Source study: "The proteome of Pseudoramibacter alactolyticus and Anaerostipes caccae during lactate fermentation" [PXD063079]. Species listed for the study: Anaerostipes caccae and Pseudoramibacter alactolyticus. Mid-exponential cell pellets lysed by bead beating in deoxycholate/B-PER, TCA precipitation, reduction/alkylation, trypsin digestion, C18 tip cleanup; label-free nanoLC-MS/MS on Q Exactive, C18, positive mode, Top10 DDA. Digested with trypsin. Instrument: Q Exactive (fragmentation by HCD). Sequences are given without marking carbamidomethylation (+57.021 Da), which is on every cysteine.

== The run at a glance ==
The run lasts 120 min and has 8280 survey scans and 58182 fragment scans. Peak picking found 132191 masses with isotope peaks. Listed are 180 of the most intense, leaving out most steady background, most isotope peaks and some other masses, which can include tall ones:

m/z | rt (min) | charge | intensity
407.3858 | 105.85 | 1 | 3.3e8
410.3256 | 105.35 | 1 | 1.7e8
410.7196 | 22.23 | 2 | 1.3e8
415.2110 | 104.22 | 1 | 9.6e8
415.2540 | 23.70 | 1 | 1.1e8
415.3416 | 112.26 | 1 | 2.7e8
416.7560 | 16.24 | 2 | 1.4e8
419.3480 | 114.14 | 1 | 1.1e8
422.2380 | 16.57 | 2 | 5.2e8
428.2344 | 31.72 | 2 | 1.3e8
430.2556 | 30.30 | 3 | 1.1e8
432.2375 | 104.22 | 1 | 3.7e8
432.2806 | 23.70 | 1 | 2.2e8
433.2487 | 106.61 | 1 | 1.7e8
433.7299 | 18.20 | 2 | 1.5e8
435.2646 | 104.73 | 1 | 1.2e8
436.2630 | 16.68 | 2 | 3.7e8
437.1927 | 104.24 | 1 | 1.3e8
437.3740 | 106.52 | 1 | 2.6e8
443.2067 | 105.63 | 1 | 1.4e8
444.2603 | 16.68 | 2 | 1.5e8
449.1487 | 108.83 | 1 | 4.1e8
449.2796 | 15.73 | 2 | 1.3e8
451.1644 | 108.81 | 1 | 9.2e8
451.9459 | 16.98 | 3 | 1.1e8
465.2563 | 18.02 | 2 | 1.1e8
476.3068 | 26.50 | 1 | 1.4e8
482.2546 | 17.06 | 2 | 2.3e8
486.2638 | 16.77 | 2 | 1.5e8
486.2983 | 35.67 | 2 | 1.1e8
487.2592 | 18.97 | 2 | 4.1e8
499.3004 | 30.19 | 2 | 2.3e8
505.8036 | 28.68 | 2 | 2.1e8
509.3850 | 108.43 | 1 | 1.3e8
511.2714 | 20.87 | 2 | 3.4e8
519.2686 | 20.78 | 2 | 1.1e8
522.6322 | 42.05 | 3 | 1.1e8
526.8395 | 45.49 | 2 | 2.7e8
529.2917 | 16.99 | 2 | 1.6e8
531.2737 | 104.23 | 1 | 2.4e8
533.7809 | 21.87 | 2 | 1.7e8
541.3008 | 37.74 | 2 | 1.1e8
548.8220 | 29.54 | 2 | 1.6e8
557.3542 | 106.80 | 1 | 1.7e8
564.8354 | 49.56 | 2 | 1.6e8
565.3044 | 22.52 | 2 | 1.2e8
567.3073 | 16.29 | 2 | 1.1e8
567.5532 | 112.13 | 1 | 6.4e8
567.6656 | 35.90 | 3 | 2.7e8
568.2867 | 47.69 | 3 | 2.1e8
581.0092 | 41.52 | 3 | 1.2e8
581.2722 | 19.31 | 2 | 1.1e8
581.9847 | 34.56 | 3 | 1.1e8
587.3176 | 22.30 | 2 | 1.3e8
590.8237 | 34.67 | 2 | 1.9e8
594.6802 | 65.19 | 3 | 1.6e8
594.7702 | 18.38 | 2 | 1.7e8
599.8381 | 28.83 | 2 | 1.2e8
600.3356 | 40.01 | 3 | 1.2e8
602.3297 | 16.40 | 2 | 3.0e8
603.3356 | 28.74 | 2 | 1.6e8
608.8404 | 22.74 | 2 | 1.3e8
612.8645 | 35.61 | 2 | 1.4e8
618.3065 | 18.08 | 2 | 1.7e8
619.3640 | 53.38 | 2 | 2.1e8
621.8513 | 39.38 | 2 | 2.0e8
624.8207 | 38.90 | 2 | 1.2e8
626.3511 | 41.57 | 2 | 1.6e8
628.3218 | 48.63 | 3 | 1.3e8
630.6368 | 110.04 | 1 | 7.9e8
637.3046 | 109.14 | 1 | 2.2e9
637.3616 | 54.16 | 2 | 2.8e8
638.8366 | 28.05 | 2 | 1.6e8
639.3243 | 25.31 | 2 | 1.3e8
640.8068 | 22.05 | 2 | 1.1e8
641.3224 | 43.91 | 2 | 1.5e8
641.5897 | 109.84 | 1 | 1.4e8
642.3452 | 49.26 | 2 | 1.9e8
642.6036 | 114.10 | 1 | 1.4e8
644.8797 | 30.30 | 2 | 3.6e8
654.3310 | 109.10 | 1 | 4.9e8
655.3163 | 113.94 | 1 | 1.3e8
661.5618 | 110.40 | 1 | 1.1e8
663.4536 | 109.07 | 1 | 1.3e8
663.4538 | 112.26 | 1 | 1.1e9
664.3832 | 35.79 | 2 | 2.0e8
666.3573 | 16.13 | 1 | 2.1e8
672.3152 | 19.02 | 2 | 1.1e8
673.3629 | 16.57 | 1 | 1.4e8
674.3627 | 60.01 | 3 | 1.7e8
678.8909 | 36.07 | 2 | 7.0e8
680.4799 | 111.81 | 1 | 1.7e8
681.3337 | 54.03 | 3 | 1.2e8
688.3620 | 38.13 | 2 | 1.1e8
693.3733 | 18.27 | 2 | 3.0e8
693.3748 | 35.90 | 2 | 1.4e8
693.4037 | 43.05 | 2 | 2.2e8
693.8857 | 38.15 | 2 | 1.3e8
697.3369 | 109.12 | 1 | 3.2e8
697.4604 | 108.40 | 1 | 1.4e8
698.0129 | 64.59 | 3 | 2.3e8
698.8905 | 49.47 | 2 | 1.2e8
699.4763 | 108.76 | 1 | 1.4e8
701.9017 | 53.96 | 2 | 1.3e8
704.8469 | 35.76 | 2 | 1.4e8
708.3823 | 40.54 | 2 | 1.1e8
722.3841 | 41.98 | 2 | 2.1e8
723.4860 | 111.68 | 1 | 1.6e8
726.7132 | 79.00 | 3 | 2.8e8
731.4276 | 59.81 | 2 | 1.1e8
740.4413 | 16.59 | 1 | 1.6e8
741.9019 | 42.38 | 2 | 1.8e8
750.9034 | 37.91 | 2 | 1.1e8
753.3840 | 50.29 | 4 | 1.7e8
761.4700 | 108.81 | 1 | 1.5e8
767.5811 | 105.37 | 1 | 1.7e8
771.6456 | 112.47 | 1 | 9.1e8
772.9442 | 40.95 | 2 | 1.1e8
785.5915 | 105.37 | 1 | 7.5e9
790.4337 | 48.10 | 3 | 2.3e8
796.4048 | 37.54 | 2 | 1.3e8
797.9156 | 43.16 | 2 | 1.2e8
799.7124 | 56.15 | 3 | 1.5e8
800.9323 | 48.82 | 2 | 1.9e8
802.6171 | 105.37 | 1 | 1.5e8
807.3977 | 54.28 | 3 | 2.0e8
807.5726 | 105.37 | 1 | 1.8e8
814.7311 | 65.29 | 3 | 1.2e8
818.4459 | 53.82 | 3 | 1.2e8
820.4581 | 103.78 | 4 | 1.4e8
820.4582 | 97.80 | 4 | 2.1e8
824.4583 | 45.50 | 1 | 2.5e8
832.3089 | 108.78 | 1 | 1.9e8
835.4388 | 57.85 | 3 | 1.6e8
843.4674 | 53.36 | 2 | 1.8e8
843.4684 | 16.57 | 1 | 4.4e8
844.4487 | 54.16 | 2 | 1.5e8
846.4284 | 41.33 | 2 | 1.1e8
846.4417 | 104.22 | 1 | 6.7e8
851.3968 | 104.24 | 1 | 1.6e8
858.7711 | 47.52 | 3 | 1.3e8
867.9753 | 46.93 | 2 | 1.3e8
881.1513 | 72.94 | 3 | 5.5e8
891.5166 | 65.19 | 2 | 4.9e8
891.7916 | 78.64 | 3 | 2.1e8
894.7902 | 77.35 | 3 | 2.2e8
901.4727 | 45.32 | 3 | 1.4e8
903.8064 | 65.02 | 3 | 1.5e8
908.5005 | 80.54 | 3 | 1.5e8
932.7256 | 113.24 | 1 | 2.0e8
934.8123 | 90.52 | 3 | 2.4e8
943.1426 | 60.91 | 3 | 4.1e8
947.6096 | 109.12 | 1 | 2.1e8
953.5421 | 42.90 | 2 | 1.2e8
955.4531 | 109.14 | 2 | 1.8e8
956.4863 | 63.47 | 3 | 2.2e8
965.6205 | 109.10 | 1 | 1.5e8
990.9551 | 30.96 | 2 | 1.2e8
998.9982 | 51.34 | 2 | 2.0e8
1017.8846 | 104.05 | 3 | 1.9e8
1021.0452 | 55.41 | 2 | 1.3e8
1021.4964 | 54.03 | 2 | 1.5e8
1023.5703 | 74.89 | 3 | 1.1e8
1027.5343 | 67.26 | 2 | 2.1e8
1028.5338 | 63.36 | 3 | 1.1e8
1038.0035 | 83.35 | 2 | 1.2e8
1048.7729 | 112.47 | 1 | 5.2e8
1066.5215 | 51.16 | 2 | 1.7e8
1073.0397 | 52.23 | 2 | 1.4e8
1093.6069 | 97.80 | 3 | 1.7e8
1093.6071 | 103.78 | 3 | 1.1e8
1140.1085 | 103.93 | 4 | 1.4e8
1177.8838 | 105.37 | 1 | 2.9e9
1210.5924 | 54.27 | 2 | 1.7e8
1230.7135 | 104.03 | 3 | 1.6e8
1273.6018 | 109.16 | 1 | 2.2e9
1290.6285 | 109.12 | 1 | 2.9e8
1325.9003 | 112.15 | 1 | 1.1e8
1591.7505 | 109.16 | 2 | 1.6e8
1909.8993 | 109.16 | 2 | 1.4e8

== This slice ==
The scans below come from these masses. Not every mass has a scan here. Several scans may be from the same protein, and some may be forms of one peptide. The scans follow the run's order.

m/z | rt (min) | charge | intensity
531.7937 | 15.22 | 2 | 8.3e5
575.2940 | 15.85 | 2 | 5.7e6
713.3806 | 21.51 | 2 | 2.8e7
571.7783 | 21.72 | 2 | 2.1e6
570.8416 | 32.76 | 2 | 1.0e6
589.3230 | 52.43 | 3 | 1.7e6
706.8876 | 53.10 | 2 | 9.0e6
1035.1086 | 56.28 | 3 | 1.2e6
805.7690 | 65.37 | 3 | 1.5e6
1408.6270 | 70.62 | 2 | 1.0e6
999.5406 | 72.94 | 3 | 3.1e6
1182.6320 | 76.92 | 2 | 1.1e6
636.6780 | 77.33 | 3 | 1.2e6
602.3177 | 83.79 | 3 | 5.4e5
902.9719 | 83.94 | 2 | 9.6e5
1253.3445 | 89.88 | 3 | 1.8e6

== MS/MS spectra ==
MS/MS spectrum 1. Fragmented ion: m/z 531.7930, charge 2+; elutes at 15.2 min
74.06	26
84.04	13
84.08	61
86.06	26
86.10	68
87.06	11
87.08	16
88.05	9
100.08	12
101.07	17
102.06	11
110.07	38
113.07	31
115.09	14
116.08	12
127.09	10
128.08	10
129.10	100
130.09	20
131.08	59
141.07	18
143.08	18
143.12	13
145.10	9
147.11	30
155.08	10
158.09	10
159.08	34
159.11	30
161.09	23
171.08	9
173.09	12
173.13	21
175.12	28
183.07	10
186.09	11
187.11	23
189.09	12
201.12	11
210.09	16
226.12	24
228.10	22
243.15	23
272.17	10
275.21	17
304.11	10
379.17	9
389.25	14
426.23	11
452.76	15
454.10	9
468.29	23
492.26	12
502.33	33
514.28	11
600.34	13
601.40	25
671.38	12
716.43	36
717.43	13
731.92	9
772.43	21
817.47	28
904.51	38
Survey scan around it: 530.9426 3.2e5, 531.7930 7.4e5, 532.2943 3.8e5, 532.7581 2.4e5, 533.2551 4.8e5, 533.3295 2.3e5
Peptide matches:
1. GTSTDVLNKK, probability 99%
Identified fragments: imm(T) 74.06, imm(K-NH3) 84.08, imm(L/I) 86.10, imm(N) 87.06, y1-H2O 129.10, y1-NH3 130.09, a2 131.08, b2-H2O 141.07, y1 147.11, b2 159.08, b3-H2O 228.10, y2 275.21, y3 389.25, y8²⁺ 452.76, y4 502.33, y5 601.40, y6 716.43, y7 817.47, y8 904.51

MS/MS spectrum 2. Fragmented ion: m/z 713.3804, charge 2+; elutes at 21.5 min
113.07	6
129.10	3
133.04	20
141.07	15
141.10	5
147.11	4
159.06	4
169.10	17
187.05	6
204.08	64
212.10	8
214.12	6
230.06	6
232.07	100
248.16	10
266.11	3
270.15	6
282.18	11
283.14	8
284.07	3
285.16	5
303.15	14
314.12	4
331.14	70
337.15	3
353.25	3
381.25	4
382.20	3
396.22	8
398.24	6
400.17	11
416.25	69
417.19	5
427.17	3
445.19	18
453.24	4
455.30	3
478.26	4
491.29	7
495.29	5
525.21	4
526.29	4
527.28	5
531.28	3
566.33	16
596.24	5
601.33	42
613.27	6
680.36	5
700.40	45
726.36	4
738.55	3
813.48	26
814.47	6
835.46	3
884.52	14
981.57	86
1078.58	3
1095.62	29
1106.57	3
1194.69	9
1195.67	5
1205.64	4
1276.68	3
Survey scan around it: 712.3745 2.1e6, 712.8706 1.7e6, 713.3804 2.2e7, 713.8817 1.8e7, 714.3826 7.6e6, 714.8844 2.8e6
Peptide matches: none found

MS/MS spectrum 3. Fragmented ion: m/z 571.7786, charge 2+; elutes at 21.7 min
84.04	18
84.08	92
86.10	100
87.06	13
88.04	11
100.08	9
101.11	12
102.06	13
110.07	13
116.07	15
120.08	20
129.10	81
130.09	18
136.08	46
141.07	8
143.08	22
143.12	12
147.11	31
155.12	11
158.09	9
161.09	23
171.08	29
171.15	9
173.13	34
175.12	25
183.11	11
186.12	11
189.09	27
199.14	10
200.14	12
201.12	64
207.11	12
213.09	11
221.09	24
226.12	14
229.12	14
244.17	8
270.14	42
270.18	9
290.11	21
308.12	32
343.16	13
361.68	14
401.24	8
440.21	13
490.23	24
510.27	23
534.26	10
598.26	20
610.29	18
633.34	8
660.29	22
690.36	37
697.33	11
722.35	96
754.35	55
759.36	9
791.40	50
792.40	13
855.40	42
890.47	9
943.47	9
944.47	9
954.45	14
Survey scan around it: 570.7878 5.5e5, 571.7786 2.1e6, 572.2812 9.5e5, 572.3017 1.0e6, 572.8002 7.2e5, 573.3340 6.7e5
Peptide matches:
1. YGSIPDTYAR, probability 75%
Identified fragments: imm(L/I) 86.10, imm(D) 88.04, imm(Y) 136.08, y1-NH3 158.09, y1 175.12, b2 221.09, b3-H2O 290.11, b3 308.12, y6²⁺ 361.68, y4 510.27, y6 722.35

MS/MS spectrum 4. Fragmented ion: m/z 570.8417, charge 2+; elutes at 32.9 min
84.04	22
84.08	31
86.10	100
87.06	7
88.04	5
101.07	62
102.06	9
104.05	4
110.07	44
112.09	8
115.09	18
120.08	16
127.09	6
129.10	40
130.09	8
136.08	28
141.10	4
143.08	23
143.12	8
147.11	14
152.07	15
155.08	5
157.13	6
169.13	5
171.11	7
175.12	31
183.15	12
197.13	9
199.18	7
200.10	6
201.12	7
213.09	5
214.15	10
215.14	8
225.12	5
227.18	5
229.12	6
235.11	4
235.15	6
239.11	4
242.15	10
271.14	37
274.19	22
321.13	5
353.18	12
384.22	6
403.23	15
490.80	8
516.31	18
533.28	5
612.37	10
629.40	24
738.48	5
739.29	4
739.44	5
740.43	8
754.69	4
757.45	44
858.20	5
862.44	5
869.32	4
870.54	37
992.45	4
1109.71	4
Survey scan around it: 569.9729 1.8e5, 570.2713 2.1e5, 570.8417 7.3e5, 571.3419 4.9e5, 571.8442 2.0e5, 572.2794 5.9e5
Peptide matches:
1. AAQIQLIEVR, probability 99%
Identified fragments: imm(E-H2O) 84.04, imm(L/I) 86.10, imm(Q) 101.07, imm(E) 102.06, imm(R-NH3) 112.09, a2 115.09, b2 143.08, y1 175.12, int(LI-CO) 199.18, int(AQ) 200.10, int(EV-CO) 201.12, int(QI-CO) 214.15, int(LI) 227.18, int(EV) 229.12, int(QI) 242.15, b3 271.14, y2 274.19, b4 384.22, y3 403.23, y8-H2O²⁺ 490.80, y4 516.31, y5-NH3 612.37, y5 629.40, y6-H2O 739.44, y6-NH3 740.43, y6 757.45, y7 870.54

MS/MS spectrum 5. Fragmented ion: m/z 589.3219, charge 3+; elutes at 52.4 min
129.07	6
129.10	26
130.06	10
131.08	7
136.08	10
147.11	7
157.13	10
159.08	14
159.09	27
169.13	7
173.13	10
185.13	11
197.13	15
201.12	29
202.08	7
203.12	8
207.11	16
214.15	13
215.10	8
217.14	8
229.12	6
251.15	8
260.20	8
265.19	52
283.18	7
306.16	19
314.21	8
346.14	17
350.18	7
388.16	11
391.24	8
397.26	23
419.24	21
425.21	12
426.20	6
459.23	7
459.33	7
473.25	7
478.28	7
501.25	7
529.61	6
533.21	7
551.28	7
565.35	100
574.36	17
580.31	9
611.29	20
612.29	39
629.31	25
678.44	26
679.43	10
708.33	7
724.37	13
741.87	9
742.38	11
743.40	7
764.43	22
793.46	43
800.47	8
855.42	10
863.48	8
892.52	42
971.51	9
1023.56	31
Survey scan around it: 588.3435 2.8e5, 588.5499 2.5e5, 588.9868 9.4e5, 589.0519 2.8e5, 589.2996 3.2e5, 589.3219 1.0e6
Peptide matches:
1. QISNWLMVDIPAHLK with an M+1 precursor, probability 99%
Identified fragments: y1-H2O 129.10, y1 147.11, imm(W) 159.09, int(IS-CO) 173.13, int(IS) 201.12, int(SN) 202.08, a2 214.15, int(VD) 215.10, int(DI) 229.12, int(HL) 251.15, y2 260.20, y5²⁺ 283.18, int(PAH) 306.16, int(MVD) 346.14, int(SNW) 388.16, y3 397.26, int(IPAH) 419.24, b4-H2O 425.21, b4-NH3 426.20, int(ISNW) 501.25, y5 565.35, b5-H2O 611.29, b5 629.31, y6 678.44, b6-H2O 724.37, b6 742.38, y7 793.46, b7-H2O 855.42, y8 892.52, y9 1023.56

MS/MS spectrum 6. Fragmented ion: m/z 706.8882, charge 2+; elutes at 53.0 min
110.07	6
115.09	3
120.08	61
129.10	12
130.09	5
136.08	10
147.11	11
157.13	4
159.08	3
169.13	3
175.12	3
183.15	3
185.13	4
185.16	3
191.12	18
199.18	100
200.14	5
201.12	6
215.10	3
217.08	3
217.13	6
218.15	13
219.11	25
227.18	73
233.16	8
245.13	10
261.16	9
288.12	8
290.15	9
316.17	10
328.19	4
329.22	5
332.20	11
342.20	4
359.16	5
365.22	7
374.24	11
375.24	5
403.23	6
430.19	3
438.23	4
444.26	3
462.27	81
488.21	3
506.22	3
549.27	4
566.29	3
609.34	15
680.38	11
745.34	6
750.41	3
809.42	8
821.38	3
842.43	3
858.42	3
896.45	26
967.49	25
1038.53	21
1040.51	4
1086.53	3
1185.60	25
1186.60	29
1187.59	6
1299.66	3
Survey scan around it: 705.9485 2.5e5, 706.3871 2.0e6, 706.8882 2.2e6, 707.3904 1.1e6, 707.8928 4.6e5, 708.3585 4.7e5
Peptide matches:
1. ILFAASEAFPFAK with an M+1 precursor, probability 99%
Identified fragments: imm(F) 120.08, y1-H2O 129.10, y1-NH3 130.09, y1 147.11, int(AS) 159.08, int(FA-CO) 191.12, a2 199.18, y2-H2O 200.14, y2-NH3 201.12, int(SE) 217.08, int(FP-CO) 217.13, y2 218.15, int(FA) 219.11, b2 227.18, int(LF-CO) 233.16, int(FP) 245.13, int(LF) 261.16, int(ASE) 288.12, int(FAA) 290.15, int(AFP) 316.17, int(LFA) 332.20, int(AASE) 359.16, y3 365.22, b3 374.24, int(LFAA) 403.23, y4-H2O 444.26, y4 462.27, y5 609.34, y6 680.38, y7 809.42, y8 896.45, y9 967.49, y10 1038.53, y11 1185.60, y11 isotope 1186.60

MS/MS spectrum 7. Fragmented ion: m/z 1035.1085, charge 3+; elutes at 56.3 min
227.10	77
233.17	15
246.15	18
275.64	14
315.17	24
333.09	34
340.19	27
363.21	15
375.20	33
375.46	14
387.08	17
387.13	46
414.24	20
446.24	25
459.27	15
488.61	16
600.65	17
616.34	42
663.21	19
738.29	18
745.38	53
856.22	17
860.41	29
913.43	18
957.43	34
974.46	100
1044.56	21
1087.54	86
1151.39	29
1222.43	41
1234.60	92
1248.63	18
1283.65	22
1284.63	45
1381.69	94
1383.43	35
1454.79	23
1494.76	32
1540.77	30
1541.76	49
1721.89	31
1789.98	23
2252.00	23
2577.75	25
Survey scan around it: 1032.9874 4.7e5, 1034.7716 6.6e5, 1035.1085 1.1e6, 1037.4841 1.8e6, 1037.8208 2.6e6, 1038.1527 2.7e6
Peptide matches:
1. DGCIGCGACEAACPEIFFINDEGLAEAR with an M+1 precursor, probability 99%
Identified fragments: int(PE) 227.10, y2 246.15, b3 333.09, int(PEI) 340.19, y3 375.20, int(CPE) 387.13, y4 446.24, y6 616.34, b6 663.21, y7 745.38, y8 860.41, y9-NH3 957.43, y9 974.46, y10 1087.54, b11 1151.39, b12 1222.43, y11 1234.60, y12 1381.69, y13 1494.76

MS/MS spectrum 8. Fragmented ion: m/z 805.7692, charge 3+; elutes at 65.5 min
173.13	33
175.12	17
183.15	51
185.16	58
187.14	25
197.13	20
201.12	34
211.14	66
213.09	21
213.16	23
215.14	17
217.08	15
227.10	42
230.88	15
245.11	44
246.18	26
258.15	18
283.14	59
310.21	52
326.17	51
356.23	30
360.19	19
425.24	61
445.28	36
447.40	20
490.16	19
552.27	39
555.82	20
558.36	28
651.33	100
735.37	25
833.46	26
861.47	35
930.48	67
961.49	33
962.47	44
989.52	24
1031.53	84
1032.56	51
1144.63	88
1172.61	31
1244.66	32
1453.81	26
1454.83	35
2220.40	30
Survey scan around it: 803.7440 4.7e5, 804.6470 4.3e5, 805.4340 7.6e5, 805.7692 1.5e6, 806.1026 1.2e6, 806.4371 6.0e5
Peptide matches:
1. YFPEPDLVPIVITDEQIAQVK with an M+1 precursor, probability 90%
Identified fragments: y2 246.18, a2 283.14, int(LVP) 310.21, int(PDL) 326.17, y3-H2O 356.23, int(PDLV) 425.24, y4 445.28, int(PEPDL) 552.27, y5 558.36, int(PEPDLV) 651.33, y8 930.48, b8 961.49, y9 1031.53, y10 1144.63, y13 1453.81

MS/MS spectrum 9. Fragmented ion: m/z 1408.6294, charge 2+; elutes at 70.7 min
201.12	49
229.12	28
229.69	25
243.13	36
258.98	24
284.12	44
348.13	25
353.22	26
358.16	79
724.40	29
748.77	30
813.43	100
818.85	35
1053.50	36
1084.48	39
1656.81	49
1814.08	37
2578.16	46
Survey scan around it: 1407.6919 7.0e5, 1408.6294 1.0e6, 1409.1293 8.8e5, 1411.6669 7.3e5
Peptide matches:
1. DIEVPADIAESAEEAMDGCPVGVIEEA, probability 60%
Identified fragments: a2 201.12, b2 229.12, int(PAD) 284.12, b3 358.16, y8 813.43, b10 1053.50

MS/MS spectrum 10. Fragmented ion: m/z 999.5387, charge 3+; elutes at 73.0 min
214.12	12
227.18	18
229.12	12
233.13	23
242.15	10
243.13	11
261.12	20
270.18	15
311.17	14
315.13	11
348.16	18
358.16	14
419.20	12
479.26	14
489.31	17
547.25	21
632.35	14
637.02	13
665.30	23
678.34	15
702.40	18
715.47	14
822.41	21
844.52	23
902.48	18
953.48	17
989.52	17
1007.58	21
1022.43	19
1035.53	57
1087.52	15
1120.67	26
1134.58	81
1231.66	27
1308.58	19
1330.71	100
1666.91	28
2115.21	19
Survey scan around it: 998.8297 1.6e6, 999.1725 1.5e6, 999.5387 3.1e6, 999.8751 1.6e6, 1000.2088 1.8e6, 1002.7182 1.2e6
Peptide matches:
1. NVVNTAHALDVPVPYSAQLYEILQTLK, probability 90%
Identified fragments: b2 214.12, int(IL) 227.18, int(LD) 229.12, int(PY-CO) 233.13, int(QL) 242.15, int(EI) 243.13, int(PY) 261.12, int(PYS) 348.16, int(PYSA) 419.20, y4 489.31, int(PYSAQ) 547.25, y6 715.47, y7 844.52, b9-H2O 902.48, y8 1007.58, b10 1035.53, y9 1120.67, b11 1134.58, b12 1231.66, b13 1330.71, y14 1666.91

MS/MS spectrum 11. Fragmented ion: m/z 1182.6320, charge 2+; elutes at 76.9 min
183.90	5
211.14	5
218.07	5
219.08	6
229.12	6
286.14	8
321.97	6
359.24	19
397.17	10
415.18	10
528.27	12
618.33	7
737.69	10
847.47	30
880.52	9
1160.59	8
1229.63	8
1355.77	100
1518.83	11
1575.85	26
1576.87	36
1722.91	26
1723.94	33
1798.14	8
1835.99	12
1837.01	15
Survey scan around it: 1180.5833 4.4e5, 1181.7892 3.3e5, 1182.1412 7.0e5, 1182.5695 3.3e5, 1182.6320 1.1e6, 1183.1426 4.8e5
Peptide matches:
1. EGVEIIFGYPGGALLPIYDALR with an M+1 precursor, probability 90%
Identified fragments: int(LP) 211.14, int(VE) 229.12, b3 286.14, y3 359.24, b4-H2O 397.17, b4 415.18, b5 528.27, y7 847.47, y13 1355.77, y14 1518.83, y15 1575.85, y16 1722.91, y17 1835.99, y17 isotope 1837.01

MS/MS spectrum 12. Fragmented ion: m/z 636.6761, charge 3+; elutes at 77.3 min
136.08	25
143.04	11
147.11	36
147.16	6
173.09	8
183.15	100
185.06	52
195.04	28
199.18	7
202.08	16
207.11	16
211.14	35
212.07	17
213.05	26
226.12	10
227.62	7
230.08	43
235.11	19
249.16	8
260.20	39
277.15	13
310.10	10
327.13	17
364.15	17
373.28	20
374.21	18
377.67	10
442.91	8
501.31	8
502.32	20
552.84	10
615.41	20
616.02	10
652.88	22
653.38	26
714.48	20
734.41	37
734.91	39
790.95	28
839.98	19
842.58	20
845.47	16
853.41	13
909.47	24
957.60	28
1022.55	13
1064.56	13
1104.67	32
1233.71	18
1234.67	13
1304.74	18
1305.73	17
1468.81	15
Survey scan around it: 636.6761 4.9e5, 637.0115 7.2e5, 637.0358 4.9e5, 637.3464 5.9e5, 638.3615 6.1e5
Peptide matches:
1. DNPLYAEFDKVLEILK with an M+1 precursor, probability 99%
Identified fragments: imm(Y) 136.08, y1 147.11, int(PL-CO) 183.15, a2 202.08, int(YA-CO) 207.11, int(PL) 211.14, b2-H2O 212.07, b2-NH3 213.05, b2 230.08, int(YA) 235.11, int(LY-CO) 249.16, y2 260.20, int(LY) 277.15, b3-NH3 310.10, b3 327.13, int(YAE) 364.15, y3 373.28, int(PLY) 374.21, y4 502.32, y9²⁺ 552.84, y5 615.41, y11²⁺ 652.88, y11²⁺ isotope 653.38, y6 714.48, y12²⁺ 734.41, y12²⁺ isotope 734.91, y13²⁺ 790.95, y7 842.58, y8 957.60, y9 1104.67, y10 1233.71, y11 1304.74

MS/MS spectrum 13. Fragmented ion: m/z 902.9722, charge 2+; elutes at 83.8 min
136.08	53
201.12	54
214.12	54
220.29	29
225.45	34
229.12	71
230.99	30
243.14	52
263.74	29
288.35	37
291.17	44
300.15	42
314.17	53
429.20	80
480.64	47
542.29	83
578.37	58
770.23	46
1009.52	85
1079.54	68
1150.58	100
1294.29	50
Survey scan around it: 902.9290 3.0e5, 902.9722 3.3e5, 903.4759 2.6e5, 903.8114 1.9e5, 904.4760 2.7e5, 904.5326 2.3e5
Peptide matches:
1. DLAELIAMITDNTISGK, probability 90%
Identified fragments: a2 201.12, b2 229.12, int(EL) 243.14, y3 291.17, b3 300.15, int(LAE) 314.17, b4 429.20, b5 542.29, y10 1079.54, y11 1150.58

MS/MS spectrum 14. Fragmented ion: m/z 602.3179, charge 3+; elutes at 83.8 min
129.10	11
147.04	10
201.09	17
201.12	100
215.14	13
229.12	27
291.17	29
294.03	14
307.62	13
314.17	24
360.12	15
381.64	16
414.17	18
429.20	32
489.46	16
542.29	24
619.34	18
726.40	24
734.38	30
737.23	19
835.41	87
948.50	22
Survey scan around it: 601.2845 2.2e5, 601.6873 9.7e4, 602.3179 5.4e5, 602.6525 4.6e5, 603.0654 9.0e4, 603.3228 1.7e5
Same neutral mass as scan 13, in a different charge state and at about the same time. The peaks in common include scan 13's b2, b4, b5 and y3.
Peptide matches:
1. DLAELIAMITDNTISGK, probability 99%
Identified fragments: y1-H2O 129.10, int(AE) 201.09, a2 201.12, int(IT) 215.14, b2 229.12, y3 291.17, int(LAE) 314.17, b4 429.20, b5 542.29, y6 619.34, b7 726.40, y7 734.38, y8 835.41, y9 948.50

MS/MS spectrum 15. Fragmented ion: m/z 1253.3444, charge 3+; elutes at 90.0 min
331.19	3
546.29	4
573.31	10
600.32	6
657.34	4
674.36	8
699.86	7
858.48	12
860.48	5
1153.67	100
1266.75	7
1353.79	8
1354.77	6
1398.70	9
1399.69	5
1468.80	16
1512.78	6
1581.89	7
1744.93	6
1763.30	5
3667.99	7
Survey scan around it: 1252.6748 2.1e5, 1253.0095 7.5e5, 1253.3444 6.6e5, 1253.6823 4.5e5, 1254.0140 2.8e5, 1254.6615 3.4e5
Peptide matches:
1. VGVCLATSGPGATNLITGIASAYLDSIPVVAITGQVNR with an M+2 precursor, probability 85%
Identified fragments: y5 573.31, b6 600.32, y6-NH3 657.34, y6 674.36, y8 858.48, y11 1153.67, y12 1266.75, y13 1353.79, b15 1398.70, y14 1468.80, y15 1581.89

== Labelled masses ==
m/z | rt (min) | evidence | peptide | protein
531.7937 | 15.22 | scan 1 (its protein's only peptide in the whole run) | GTSTDVLNKK | ilvB (rests on one peptide)
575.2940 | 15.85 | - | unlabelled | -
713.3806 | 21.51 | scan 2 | unlabelled | -
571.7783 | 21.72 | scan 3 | YGSIPDTYAR (uncertain) | glgA, if the peptide is right
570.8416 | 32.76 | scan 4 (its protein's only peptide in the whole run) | AAQIQLIEVR | BMC domain protein (E6MI90) (rests on one peptide)
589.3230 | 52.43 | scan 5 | QISNWLMVDIPAHLK with an M+1 precursor | gatB
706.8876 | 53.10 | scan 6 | ILFAASEAFPFAK with an M+1 precursor | glgA
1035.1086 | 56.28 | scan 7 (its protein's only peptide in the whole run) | DGCIGCGACEAACPEIFFINDEGLAEAR with an M+1 precursor | Ferredoxin (E6MEJ2) (rests on one peptide)
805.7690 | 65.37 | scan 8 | YFPEPDLVPIVITDEQIAQVK with an M+1 precursor | gatB
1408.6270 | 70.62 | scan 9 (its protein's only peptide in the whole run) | DIEVPADIAESAEEAMDGCPVGVIEEA (uncertain) | Ferredoxin (E6MEJ2), if the peptide is right (rests on one peptide)
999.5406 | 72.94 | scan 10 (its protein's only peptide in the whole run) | NVVNTAHALDVPVPYSAQLYEILQTLK | Putative 2-hydroxy-3-oxopropionate reductase (E6MES7) (rests on one peptide)
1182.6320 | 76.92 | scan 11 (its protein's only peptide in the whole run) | EGVEIIFGYPGGALLPIYDALR with an M+1 precursor | ilvB (rests on one peptide)
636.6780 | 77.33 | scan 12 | DNPLYAEFDKVLEILK with an M+1 precursor | thiC
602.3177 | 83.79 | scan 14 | DLAELIAMITDNTISGK | gatB
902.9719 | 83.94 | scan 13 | DLAELIAMITDNTISGK | gatB
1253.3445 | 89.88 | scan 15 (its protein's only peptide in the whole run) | VGVCLATSGPGATNLITGIASAYLDSIPVVAITGQVNR with an M+2 precursor | ilvB (rests on one peptide)

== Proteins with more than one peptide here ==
- Scans 1, 11 and 15: 3 peptides of Acetolactate synthase (ilvB, E6MJA5). These scans cover residues 40-61, 90-127 and 308-317 of its 569 residues.
- Scans 5, 8, 13 and 14: 3 peptides of Aspartyl/glutamyl-tRNA(Asn/Gln) amidotransferase subunit B (gatB, E6MEU3). These scans cover residues 270-290, 340-354 and 369-385 of its 480 residues.